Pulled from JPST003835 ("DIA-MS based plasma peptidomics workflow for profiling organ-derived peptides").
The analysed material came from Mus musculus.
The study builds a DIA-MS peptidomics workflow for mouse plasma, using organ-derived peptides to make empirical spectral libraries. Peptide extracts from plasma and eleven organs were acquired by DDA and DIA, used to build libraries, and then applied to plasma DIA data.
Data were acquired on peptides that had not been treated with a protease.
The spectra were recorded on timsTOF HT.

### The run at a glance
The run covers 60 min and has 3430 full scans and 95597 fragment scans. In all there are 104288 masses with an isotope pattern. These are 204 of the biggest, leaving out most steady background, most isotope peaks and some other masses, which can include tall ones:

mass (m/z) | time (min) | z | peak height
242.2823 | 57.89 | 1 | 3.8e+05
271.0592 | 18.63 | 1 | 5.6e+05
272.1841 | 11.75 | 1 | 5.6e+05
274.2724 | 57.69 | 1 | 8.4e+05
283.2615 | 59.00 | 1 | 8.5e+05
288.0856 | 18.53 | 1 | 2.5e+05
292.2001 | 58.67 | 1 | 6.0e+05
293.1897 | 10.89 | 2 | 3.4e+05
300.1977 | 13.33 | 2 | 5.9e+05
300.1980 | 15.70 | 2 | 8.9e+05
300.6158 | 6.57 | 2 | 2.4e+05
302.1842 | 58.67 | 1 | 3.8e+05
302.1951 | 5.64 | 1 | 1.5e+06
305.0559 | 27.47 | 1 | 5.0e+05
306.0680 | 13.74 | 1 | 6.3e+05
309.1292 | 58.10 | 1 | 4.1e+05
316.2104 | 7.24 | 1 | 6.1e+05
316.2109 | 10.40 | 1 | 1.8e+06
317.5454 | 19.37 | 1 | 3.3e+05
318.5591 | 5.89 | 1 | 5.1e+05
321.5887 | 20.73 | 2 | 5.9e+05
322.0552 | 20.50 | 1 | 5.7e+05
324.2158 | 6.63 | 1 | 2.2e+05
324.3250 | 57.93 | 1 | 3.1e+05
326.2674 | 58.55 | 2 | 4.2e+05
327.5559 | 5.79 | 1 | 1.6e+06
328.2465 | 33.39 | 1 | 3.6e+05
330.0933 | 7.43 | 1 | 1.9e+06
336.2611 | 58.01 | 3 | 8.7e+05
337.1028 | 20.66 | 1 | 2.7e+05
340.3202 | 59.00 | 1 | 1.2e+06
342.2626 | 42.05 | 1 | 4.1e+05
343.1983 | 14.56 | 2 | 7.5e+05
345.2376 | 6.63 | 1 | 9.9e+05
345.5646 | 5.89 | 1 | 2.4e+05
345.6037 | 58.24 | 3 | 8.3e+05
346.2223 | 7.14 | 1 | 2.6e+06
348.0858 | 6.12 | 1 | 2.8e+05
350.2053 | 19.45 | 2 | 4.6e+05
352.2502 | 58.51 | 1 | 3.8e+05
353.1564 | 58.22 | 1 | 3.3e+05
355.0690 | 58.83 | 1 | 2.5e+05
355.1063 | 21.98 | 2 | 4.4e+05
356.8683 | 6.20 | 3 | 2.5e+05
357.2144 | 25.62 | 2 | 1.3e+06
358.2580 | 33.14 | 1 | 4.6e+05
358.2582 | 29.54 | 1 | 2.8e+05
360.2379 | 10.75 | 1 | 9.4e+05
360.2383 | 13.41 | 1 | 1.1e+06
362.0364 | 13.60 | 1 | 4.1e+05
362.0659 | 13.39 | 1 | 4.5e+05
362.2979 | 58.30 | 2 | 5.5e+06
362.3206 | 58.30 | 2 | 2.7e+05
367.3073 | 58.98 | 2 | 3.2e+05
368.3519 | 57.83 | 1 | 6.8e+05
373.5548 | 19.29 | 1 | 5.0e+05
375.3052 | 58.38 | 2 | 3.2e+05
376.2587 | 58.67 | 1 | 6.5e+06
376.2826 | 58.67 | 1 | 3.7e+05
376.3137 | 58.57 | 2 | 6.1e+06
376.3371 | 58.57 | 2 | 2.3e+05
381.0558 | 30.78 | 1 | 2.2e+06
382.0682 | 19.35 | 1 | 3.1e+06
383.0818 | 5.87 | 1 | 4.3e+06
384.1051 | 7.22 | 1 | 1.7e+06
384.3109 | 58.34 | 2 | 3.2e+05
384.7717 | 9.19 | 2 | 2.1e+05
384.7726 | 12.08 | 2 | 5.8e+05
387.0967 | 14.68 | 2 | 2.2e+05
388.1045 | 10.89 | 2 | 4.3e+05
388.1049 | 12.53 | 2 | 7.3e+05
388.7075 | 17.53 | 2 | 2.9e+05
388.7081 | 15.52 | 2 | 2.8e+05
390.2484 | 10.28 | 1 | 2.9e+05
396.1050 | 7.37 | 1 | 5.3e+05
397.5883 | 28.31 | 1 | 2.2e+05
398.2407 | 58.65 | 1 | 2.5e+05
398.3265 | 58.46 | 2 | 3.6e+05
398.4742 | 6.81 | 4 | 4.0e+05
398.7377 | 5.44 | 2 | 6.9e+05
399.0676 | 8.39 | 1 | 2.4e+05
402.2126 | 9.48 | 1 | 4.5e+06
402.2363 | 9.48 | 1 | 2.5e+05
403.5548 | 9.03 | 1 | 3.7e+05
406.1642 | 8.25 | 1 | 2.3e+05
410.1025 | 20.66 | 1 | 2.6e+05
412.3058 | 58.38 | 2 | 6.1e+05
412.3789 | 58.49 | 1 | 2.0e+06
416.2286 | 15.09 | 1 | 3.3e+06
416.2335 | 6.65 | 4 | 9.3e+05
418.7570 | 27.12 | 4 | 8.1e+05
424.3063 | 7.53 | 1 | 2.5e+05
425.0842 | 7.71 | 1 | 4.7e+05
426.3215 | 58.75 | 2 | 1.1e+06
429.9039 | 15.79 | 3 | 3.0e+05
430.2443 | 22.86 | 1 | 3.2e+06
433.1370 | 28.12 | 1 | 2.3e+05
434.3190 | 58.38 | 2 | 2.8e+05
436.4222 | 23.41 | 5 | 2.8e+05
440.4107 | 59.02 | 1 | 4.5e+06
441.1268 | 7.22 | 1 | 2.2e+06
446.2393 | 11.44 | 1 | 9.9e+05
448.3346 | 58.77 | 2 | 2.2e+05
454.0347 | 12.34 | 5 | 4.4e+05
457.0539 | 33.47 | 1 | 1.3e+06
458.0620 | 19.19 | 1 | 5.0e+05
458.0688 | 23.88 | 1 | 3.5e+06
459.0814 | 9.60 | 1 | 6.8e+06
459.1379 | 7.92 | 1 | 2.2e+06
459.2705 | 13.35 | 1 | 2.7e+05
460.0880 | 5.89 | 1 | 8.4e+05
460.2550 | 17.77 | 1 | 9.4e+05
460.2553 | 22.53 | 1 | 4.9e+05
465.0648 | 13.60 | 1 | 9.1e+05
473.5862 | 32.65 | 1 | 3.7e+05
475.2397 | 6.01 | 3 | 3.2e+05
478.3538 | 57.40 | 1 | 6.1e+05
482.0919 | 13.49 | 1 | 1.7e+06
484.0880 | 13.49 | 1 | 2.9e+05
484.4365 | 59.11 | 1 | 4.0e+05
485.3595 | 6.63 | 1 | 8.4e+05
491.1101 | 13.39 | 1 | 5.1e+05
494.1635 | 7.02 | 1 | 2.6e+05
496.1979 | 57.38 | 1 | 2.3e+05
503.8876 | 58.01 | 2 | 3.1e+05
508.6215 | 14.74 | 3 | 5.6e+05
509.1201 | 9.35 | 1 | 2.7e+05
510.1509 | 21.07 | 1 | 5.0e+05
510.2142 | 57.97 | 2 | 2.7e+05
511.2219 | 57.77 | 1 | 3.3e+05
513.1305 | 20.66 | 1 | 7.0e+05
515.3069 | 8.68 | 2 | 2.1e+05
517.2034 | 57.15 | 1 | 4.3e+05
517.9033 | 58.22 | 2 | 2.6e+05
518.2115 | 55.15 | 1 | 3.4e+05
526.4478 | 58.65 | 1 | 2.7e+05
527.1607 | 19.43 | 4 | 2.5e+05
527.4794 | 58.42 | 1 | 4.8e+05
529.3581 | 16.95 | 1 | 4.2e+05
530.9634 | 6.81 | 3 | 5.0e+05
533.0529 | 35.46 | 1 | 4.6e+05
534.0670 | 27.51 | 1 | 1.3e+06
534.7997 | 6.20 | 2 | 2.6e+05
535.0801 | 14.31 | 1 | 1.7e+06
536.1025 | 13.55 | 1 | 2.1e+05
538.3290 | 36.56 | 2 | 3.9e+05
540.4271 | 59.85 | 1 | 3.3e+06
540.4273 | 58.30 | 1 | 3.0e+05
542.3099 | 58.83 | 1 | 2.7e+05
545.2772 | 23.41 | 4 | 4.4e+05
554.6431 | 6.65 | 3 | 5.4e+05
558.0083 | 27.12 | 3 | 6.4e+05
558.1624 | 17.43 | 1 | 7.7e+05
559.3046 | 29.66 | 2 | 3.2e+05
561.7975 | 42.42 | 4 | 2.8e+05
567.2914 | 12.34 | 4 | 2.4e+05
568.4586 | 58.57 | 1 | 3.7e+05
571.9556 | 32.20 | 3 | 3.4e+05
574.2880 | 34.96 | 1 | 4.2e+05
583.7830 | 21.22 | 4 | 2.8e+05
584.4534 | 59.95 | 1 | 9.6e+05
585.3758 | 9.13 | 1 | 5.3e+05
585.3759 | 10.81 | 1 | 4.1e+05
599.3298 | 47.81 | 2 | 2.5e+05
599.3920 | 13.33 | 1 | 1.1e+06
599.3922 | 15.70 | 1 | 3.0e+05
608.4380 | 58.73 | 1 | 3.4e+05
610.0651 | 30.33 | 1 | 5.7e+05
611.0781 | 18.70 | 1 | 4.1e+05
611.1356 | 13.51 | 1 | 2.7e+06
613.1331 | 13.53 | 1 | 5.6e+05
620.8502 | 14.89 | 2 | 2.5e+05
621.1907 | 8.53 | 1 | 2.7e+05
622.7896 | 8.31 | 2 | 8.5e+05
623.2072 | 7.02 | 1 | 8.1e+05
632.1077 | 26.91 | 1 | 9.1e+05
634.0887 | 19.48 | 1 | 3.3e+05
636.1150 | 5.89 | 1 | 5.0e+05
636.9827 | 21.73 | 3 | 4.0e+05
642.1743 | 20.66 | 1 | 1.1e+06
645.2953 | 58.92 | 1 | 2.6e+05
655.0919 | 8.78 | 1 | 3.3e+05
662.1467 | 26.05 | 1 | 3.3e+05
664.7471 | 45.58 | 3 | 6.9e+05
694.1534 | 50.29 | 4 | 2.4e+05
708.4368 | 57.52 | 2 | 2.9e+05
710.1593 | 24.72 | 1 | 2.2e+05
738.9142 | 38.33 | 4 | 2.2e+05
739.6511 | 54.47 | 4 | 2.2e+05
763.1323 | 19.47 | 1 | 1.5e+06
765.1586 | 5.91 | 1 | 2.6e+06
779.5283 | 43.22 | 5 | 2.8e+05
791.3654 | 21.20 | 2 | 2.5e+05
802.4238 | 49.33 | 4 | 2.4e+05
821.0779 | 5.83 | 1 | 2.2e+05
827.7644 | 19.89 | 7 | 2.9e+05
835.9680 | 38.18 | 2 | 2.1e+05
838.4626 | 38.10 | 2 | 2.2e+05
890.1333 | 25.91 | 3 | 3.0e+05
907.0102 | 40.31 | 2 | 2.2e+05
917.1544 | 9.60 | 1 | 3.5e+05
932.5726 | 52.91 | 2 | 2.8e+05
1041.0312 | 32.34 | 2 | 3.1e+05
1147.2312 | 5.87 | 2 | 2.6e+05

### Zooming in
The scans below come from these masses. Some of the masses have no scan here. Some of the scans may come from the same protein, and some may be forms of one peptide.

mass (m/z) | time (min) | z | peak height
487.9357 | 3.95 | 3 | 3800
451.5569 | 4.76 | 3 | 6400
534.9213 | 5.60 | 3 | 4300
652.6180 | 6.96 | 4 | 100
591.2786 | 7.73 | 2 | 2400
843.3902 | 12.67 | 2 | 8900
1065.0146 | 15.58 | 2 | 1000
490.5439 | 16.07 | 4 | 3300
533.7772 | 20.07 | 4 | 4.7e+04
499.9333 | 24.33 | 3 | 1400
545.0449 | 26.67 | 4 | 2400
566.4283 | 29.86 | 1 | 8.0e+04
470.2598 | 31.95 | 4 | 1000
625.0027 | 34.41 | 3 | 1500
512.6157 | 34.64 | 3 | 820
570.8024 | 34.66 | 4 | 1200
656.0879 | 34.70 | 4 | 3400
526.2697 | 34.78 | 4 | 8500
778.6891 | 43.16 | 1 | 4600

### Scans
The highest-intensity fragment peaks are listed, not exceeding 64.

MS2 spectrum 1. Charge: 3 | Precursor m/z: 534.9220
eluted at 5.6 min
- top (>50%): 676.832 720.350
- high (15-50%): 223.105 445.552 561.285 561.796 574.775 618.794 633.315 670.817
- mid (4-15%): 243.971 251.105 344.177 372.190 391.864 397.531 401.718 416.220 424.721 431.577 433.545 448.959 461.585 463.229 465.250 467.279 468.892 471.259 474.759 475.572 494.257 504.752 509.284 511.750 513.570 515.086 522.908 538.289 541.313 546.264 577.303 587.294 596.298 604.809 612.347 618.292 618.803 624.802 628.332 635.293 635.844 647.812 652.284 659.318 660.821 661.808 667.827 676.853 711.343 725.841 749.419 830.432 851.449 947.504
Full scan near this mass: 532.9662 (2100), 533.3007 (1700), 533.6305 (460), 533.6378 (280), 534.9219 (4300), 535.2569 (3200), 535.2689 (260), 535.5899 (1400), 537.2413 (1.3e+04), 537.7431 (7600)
Fragment ions: 223.105 (a2); 251.105 (b2); 465.250 (y9-H2O++); 541.313 (y5); 561.285 (y11++); 596.298 (y12-NH3++); 604.809 (y12++); 612.347 (y6); 624.802 (y13-NH3++); 633.315 (y13++); 667.827 (y14-H2O++); 676.832 (y14++); 711.343 (y15-H2O++); 720.350 (y15++); 749.419 (y7); 947.504 (y9)
Plausible peptides:
1. YSSGSSSPTHAKSAHV (prob. 0.99)
Protein: Claudin-11 (Cldn11, Q60771)

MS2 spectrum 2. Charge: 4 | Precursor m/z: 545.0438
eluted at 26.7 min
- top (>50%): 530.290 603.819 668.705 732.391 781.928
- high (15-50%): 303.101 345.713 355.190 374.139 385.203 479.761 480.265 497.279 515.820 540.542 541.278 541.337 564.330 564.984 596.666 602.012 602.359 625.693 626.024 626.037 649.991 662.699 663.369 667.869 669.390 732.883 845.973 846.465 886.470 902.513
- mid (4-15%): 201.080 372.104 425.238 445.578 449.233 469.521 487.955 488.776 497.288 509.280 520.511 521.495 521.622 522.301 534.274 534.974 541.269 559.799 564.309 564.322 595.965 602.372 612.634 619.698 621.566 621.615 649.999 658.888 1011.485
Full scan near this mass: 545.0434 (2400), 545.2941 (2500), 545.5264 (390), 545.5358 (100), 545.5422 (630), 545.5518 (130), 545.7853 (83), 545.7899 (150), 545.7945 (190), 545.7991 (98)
Fragment ions: 303.101 (b2); 374.139 (b3); 385.203 (y7-NH3++); 445.578 (y12+++); 469.521 (y17++++); 479.761 (y9++); 480.265 (y9++ isotope); 521.622 (y14+++); 530.290 (y10++); 540.542 (precursor-H2O++++); 559.799 (b9++); 564.322 (y15+++); 602.012 (y16+++); 603.819 (y11++); 625.693 (y17+++); 626.024 (y17+++ isotope); 667.869 (y12++); 668.705 (y18+++); 732.391 (y13++); 781.928 (y14++); 845.973 (y15++); 902.513 (y16++)
Plausible peptides:
1. [Acetyl]-MEALKVEKFTTANRGNGLR (prob. 0.99)
Protein: Histone-lysine N-methyltransferase SMYD3 (Smyd3, Q9CWR2)

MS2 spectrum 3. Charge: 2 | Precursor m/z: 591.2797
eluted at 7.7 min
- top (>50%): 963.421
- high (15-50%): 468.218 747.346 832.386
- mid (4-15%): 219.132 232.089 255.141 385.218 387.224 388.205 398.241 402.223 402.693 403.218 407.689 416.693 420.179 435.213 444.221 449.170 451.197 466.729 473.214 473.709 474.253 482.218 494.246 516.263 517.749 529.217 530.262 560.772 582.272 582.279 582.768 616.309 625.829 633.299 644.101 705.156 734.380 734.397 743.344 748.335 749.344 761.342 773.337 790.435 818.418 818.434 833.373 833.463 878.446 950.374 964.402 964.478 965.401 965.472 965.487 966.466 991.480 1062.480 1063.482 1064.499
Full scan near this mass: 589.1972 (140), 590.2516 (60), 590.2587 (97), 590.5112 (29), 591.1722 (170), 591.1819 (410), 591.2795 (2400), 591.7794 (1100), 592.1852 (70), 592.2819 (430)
Fragment ions: 219.132 (y2); 402.693 (y9-NH3++); 407.689 (b10-H2O++); 416.693 (b10++); 473.214 (b11-H2O++); 473.709 (b11-NH3++); 482.218 (b11++); 582.272 (precursor-H2O++); 582.768 (precursor-NH3++); 734.380 (y8); 743.344 (b9-H2O); 761.342 (b9); 832.386 (b10); 878.446 (y10); 963.421 (b11); 965.472 (y11); 1062.480 (b12)
Plausible peptides:
1. SESGSGKGAAMVT (prob. 0.99)
Protein: Hexokinase-1 (Hk1, P17710)

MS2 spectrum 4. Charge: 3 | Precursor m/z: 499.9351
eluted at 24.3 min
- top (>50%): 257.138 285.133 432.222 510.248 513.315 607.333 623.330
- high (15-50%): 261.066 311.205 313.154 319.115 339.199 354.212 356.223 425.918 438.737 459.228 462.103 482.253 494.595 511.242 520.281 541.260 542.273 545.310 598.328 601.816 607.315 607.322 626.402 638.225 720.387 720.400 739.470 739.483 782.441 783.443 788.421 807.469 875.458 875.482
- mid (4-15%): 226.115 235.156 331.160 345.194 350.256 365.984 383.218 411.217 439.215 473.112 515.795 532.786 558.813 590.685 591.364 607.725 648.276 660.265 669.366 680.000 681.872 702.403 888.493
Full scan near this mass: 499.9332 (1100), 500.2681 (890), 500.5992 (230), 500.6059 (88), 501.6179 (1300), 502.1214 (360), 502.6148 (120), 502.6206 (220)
Fragment ions: 257.138 (a2); 285.133 (b2); 313.154 (int. SDK-H2O); 331.160 (int. SDK); 411.217 (a4); 432.222 (y3); 439.215 (b4); 482.253 (a5); 510.248 (b5); 520.281 (int. DKIY); 541.260 (int. PGAISD); 545.310 (y4); 558.813 (y10++); 598.328 (y11-H2O++); 607.333 (y11++); 623.330 (b6); 788.421 (y6); 875.458 (y7)
Plausible peptides:
1. HFPGAISDKIYIH (prob. 0.99)
Protein: D-beta-hydroxybutyrate dehydrogenase, mitochondrial (Bdh1, Q80XN0)

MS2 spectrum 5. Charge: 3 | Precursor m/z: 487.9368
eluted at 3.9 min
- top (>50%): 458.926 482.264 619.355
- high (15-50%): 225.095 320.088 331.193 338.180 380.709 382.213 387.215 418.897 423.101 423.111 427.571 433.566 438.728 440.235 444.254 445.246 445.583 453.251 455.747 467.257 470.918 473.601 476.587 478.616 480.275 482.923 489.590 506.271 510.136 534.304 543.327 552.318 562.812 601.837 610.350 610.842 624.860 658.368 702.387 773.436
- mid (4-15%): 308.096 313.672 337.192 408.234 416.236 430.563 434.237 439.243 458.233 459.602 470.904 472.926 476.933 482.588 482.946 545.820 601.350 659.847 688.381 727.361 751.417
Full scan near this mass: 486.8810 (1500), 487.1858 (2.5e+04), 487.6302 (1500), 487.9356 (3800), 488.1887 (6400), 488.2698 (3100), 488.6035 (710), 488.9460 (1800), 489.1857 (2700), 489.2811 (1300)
Fragment ions: 225.095 (b2); 338.180 (b3); 380.709 (b7++); 387.215 (y7++); 408.234 (int. HAKA); 455.747 (y8++); 458.926 (y12+++); 480.275 (b9++); 482.264 (precursor-NH3+++); 506.271 (y9++); 534.304 (b5-H2O); 552.318 (b5); 562.812 (y10++); 601.350 (b11++); 610.350 (y11-H2O++); 610.842 (y11-NH3++); 619.355 (y11++); 658.368 (b12++); 702.387 (y6); 773.436 (y7)
Plausible peptides:
1. SHILTHAKAKNNQ (prob. 0.99)
Protein: Transcriptional repressor protein YY1 (Yy1, Q00899)

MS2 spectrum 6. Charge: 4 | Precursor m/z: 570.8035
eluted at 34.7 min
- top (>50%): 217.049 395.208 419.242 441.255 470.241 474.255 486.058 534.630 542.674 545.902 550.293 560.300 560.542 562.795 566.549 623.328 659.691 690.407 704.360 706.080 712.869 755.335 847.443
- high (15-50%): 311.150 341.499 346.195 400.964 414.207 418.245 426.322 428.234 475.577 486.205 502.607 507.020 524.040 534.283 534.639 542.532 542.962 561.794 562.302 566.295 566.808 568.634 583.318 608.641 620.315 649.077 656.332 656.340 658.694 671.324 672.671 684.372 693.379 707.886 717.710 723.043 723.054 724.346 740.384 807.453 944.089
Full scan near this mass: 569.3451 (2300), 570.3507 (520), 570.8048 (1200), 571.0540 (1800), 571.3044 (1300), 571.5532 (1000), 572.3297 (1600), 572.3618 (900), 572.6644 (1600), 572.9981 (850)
Fragment ions: 414.207 (b4); 419.242 (y3); 474.255 (y7++); 475.577 (y12+++); 550.293 (b11++); 566.295 (precursor-H2O++++); 566.549 (precursor-NH3++++); 656.340 (b6); 684.372 (y11++); 704.360 (y12-NH3++); 712.869 (y12++); 723.054 (y19+++)
Plausible peptides:
1. [Acetyl]-AGSRLETVGSVFSRTRDLMR (prob. 0.90)
Protein: Small ribosomal subunit protein mS23 (Mrps23, Q8VE22)

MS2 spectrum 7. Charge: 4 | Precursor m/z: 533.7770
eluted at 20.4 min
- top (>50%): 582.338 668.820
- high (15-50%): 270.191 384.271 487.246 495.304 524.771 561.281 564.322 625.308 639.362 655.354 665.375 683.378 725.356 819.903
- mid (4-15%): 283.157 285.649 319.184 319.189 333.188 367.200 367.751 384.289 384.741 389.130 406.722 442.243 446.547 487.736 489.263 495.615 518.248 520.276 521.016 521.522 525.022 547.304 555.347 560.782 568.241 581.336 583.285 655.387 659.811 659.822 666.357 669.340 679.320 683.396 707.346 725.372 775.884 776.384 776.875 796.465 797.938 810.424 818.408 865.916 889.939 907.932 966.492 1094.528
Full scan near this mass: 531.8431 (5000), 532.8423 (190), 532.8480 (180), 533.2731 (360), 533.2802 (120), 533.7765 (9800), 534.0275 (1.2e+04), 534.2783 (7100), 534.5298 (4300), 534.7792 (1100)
Fragment ions: 270.191 (b2); 283.157 (b5-NH3++); 333.188 (b6-H2O++); 442.243 (y4); 487.246 (y8++); 495.304 (b4); 560.782 (y9++); 561.281 (y9++ isotope); 564.322 (b5-H2O); 582.338 (b5); 625.308 (y10++); 655.354 (int. PRDSAK); 655.387 (a6); 659.811 (y11-H2O++); 665.375 (b6-H2O); 666.357 (b6-NH3); 668.820 (y11++); 683.378 (b6); 725.356 (y12++); 775.884 (y13++); 776.384 (y13++ isotope); 796.465 (b7); 810.424 (y7)
Plausible peptides:
1. RIPQSTLSEFYPRDSAKH (prob. 0.99)
Protein: V-type proton ATPase subunit B, brain isoform (Atp6v1b2, P62814)

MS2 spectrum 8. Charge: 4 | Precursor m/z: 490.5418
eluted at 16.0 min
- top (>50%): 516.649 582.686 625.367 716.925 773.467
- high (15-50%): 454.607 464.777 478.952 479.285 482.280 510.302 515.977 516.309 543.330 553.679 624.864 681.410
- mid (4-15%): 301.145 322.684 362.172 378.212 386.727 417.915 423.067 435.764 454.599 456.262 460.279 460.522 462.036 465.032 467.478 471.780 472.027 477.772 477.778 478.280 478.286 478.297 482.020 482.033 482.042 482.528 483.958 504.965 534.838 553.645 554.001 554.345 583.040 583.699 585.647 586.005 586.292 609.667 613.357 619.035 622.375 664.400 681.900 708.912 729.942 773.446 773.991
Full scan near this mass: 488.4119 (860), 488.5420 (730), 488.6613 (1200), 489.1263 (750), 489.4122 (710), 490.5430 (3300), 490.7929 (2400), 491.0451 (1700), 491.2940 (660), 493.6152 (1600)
Fragment ions: 378.212 (y6-NH3++); 386.727 (y6++); 454.607 (y11+++); 462.036 (y16++++); 478.286 (y12+++); 479.285 (y8++); 515.977 (y13+++); 516.309 (y13+++ isotope); 543.330 (y9++); 553.679 (y14+++); 582.686 (y15+++); 624.864 (y10++); 625.367 (y10++ isotope); 681.410 (y11++); 716.925 (y12++); 773.467 (y13++)
Plausible peptides:
1. NVSLLALYKGKKERPRS (prob. 0.99)
Protein: Small ribosomal subunit protein uS12 (Rps23, P62267)

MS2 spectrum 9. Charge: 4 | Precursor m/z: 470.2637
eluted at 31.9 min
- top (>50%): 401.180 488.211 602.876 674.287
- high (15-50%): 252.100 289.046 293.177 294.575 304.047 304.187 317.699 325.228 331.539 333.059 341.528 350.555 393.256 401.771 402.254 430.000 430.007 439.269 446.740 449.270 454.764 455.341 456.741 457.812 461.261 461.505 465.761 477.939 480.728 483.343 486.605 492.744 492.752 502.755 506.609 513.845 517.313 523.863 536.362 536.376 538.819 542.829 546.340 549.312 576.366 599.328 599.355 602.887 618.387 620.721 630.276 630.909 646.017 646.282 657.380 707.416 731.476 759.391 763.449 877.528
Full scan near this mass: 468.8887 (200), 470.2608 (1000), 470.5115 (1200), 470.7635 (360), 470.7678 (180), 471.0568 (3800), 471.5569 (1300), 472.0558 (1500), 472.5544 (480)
Fragment ions: 401.180 (b3); 402.254 (y10+++); 465.761 (precursor-H2O++++); 483.343 (int. VRKV); 488.211 (b4); 492.752 (b8-H2O++); 506.609 (b12+++); 517.313 (y4); 546.340 (y9++); 549.312 (b13+++); 599.355 (y5-NH3); 602.876 (y10++); 674.287 (b5); 763.449 (y6)
Plausible peptides:
1. REDSWLKSLFVRKVD (prob. 0.99)
Protein: Protein NipSnap homolog 2 (Nipsnap2, O55126)

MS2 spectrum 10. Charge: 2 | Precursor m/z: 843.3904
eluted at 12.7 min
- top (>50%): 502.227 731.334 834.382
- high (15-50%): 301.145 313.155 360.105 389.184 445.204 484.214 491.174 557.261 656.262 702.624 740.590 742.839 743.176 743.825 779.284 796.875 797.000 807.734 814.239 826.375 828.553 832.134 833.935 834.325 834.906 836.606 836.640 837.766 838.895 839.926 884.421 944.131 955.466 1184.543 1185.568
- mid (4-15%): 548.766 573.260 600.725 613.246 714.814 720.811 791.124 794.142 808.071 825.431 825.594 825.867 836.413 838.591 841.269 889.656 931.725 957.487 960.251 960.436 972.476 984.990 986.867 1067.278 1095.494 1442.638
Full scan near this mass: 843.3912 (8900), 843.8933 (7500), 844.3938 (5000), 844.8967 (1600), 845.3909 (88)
Fragment ions: 301.145 (y3); 445.204 (y5); 484.214 (y6-H2O); 502.227 (y6); 573.260 (y7); 731.334 (y9); 834.382 (precursor-H2O++); 884.421 (b10); 955.466 (b11); 960.436 (y12); 1095.494 (b13-H2O); 1184.543 (b14); 1442.638 (b18)
Plausible peptides:
1. LPGGTDNASAASAAGGSGPQ (prob. 0.90)
Protein: Neuronal pentraxin receptor (Nptxr, Q99J85)

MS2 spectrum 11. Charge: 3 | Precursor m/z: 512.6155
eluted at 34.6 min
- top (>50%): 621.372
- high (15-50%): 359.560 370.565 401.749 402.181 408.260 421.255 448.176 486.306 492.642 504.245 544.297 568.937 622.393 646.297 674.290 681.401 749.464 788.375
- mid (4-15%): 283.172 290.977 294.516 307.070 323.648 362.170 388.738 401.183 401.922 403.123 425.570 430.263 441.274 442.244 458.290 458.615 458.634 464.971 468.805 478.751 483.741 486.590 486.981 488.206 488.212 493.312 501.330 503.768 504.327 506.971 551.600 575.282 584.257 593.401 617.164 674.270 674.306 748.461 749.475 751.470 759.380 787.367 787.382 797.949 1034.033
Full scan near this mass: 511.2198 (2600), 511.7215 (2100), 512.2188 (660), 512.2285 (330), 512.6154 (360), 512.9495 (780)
Relative to scan 9, the neutral mass is about 342.20 Da lighter. The peaks in common include scan 9's b3, b4 and b5. Moved by the same mass: scan 9's y6 to 421.255 (y3 here).
Fragment ions: 401.183 (b3); 421.255 (y3); 488.212 (b4); 621.372 (y5); 646.297 (a5); 674.290 (b5); 749.464 (y6); 759.380 (a6); 787.367 (b6)
Plausible peptides:
1. REDSWLKSLFVR (prob. 0.99)
Protein: Protein NipSnap homolog 2 (Nipsnap2, O55126)

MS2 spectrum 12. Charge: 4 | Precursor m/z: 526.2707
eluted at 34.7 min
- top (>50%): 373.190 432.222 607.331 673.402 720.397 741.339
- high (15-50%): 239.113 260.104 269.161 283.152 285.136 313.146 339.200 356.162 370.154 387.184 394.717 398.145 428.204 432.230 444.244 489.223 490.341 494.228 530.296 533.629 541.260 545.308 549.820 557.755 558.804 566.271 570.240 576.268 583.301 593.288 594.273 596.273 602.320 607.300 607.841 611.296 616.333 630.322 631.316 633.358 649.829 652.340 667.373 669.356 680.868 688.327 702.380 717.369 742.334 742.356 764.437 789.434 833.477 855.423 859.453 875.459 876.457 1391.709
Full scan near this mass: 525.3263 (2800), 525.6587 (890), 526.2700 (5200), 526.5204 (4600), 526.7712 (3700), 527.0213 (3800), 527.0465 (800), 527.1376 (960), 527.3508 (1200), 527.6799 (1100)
Relative to scan 4, the neutral mass is about 604.27 Da heavier. Shared peaks include that scan's y3, y4, y7, y10++ and y11++.
Fragment ions: 260.104 (b2); 269.161 (y2); 339.200 (int. PGAI); 356.162 (b3-NH3); 370.154 (int. MTH); 373.190 (b3); 387.184 (int. AISD); 394.717 (y6++); 432.222 (y3); 444.244 (int. ISDK); 530.296 (y9++); 541.260 (int. PGAISD); 545.308 (y4); 557.755 (b10++); 558.804 (y10++); 607.331 (y11++); 673.402 (y5); 680.868 (y12++); 742.334 (b6); 875.459 (y7)
Plausible peptides:
1. MQIMTHFPGAISDKIYIH (prob. 0.99)
Protein: D-beta-hydroxybutyrate dehydrogenase, mitochondrial (Bdh1, Q80XN0)

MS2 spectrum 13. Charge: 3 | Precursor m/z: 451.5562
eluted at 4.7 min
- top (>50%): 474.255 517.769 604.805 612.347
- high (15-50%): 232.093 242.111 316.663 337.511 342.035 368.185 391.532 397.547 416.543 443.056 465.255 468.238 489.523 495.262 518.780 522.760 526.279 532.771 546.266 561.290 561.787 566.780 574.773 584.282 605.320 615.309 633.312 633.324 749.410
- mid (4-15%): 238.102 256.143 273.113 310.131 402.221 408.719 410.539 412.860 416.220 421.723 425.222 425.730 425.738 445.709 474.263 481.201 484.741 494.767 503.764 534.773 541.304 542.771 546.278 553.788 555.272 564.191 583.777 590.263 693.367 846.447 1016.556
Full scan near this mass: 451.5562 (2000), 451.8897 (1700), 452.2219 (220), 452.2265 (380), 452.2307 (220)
Relative to scan 1, this peptide measures about 250.10 Da lighter. The peaks in common include that scan's y5, y6, y7, y11++, y12++ and y13++.
Fragment ions: 232.093 (b3); 425.730 (y8++); 465.255 (y9-H2O++); 474.255 (y9++); 517.769 (y10++); 541.304 (y5); 561.290 (y11++); 561.787 (y11++ isotope); 604.805 (y12++); 612.347 (y6); 633.312 (y13++); 749.410 (y7)
Plausible peptides:
1. SGSSSPTHAKSAHV (prob. 0.99)
Protein: Claudin-11 (Cldn11, Q60771)

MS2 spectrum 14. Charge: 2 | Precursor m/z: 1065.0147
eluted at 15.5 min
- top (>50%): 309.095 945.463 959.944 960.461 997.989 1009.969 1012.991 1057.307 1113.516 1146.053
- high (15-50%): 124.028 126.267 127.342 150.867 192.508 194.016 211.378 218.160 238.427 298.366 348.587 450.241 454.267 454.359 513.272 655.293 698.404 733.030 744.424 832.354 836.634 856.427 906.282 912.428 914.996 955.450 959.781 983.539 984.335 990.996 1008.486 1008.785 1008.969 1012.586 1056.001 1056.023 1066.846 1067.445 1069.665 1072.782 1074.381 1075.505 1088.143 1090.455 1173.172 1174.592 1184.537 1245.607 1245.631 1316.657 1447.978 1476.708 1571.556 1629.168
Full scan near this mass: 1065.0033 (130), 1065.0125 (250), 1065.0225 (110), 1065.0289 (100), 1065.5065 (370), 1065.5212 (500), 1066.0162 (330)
Relative to scan 10, the neutral mass is about 443.25 Da heavier. Recurring here: scan 10's b11 and b14. Moved by the same mass: scan 10's y6 to 945.463 (y10 here), y9 to 1174.592 (y13 here).
Fragment ions: 655.293 (b7); 912.428 (b21++); 945.463 (y10); 955.450 (b11); 959.944 (y22++); 1008.486 (y23++); 1056.001 (precursor-H2O++); 1113.516 (b13); 1174.592 (y13); 1184.537 (b14); 1245.607 (y14); 1316.657 (y15)
Plausible peptides:
1. LPGGTDNASAASAAGGSGPQRSLS (prob. 0.90)
Protein: Neuronal pentraxin receptor (Nptxr, Q99J85)

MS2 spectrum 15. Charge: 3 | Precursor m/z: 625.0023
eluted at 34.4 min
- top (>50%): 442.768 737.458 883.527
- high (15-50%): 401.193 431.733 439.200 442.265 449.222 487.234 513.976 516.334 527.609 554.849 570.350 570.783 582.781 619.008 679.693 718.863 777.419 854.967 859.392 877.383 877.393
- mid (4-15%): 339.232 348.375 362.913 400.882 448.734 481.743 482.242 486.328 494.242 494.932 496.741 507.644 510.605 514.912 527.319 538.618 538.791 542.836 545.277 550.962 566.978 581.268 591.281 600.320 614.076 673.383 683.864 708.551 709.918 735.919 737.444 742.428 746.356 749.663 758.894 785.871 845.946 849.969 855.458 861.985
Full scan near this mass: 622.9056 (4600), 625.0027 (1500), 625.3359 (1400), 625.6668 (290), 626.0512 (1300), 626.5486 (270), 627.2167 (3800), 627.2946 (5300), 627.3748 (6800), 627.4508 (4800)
Fragment ions: 439.200 (b7++); 442.265 (y8++); 487.234 (b8-NH3++); 527.319 (int. PLKTS); 619.008 (precursor-H2O+++); 673.383 (y6); 742.428 (y13++); 746.356 (b6); 758.894 (b13++); 854.967 (b15-H2O++); 855.458 (b15-NH3++); 859.392 (b7-H2O); 877.393 (b7); 883.527 (y8)
Plausible peptides:
1. EMESRIMIPLKTSPLQ (prob. 0.90)
Protein: Protein NipSnap homolog 2 (Nipsnap2, O55126)

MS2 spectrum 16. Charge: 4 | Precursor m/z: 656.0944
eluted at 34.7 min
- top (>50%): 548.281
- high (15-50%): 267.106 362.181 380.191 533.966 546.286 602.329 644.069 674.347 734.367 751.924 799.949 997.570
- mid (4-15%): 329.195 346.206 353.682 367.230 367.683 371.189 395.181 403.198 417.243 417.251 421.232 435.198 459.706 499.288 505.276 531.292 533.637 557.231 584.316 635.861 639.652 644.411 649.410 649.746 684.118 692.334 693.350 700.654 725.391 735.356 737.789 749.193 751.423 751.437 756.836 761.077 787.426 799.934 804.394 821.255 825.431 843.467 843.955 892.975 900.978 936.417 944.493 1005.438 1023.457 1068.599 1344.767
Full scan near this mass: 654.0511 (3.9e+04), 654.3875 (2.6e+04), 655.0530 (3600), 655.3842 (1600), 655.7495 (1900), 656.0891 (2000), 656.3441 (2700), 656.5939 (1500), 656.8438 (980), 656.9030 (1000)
Fragment ions: 267.106 (b2); 346.206 (y3); 362.181 (b3-H2O); 367.683 (b6++); 371.189 (int. LQE); 380.191 (b3); 403.198 (int. PSAF); 417.243 (y4); 459.706 (b8-H2O++); 499.288 (y9++); 531.292 (int. PSAFK); 533.637 (y15+++); 546.286 (y5); 548.281 (b5); 557.231 (int. PAWSD); 602.329 (int. PSAFKA); 674.347 (y6); 734.367 (b6); 751.423 (y14++); 751.924 (y14++ isotope); 787.426 (y7); 799.949 (y15++); 843.467 (y16++); 900.978 (y17++); 936.417 (b8); 944.493 (y18++); 997.570 (y9); 1005.438 (b9-H2O); 1023.457 (b9); 1068.599 (y10)
Plausible peptides:
1. HELPAWSDSPSAFKAPLLQEAQAK (prob. 0.99)
Protein: 5'-nucleotidase domain-containing protein 3 (Nt5dc3, Q3UHB1)

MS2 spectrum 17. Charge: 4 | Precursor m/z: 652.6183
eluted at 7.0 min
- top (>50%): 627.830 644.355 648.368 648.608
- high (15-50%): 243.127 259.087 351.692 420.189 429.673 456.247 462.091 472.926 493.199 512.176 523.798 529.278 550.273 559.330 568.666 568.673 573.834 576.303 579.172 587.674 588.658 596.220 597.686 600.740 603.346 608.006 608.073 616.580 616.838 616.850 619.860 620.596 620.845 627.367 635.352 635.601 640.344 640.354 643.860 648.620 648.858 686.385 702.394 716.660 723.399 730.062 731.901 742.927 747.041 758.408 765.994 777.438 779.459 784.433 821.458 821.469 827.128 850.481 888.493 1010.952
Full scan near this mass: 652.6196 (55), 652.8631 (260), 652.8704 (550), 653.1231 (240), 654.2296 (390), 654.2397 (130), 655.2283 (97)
Fragment ions: 351.692 (y6++); 573.834 (b10++); 620.596 (y22++++); 620.845 (y22++++ isotope); 648.368 (precursor-NH3++++); 648.620 (precursor-NH3++++ isotope); 702.394 (y6); 784.433 (y21+++); 827.128 (y22+++)
Plausible peptides:
1. KKFAQSTNLKSHILTHAKAKNNQ (prob. 0.60)
Protein: Transcriptional repressor protein YY1 (Yy1, Q00899), if the peptide is right

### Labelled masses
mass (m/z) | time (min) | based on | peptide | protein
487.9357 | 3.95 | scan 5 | SHILTHAKAKNNQ | Yy1
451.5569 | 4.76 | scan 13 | SGSSSPTHAKSAHV | Cldn11
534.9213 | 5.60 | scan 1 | YSSGSSSPTHAKSAHV | Cldn11
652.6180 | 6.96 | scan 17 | KKFAQSTNLKSHILTHAKAKNNQ (uncertain) | Yy1, if the peptide is right
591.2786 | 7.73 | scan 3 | SESGSGKGAAMVT | Hk1
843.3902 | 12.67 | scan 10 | LPGGTDNASAASAAGGSGPQ | Nptxr
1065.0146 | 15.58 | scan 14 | LPGGTDNASAASAAGGSGPQRSLS | Nptxr
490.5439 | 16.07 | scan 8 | NVSLLALYKGKKERPRS | Rps23
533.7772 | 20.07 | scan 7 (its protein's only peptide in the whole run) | RIPQSTLSEFYPRDSAKH | Atp6v1b2 (rests on one peptide)
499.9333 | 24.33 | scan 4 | HFPGAISDKIYIH | Bdh1
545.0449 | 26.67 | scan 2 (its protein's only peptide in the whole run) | [Acetyl]-MEALKVEKFTTANRGNGLR | Smyd3 (rests on one peptide)
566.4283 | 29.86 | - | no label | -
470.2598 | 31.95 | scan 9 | REDSWLKSLFVRKVD | Nipsnap2
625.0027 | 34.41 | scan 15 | EMESRIMIPLKTSPLQ | Nipsnap2
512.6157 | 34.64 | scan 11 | REDSWLKSLFVR | Nipsnap2
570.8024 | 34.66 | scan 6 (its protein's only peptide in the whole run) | [Acetyl]-AGSRLETVGSVFSRTRDLMR | Mrps23 (rests on one peptide)
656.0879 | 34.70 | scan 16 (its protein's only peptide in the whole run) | HELPAWSDSPSAFKAPLLQEAQAK | Nt5dc3 (rests on one peptide)
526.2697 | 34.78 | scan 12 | MQIMTHFPGAISDKIYIH | Bdh1
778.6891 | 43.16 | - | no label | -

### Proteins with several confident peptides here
- Scans 1 and 13: 2 peptides of Claudin-11 (Cldn11, Q60771). These scans cover residues 192-207 of its 207 residues.
- Scans 4 and 12: 2 peptides of D-beta-hydroxybutyrate dehydrogenase, mitochondrial (Bdh1, Q80XN0). These scans cover residues 326-343 of its 343 residues.
- Scans 9, 11 and 15: 3 peptides of Protein NipSnap homolog 2 (Nipsnap2, O55126). These scans cover residues 36-50 and 266-281 of its 281 residues.
- Scans 10 and 14: 2 peptides of Neuronal pentraxin receptor (Nptxr, Q99J85). These scans cover residues 36-59 of its 493 residues.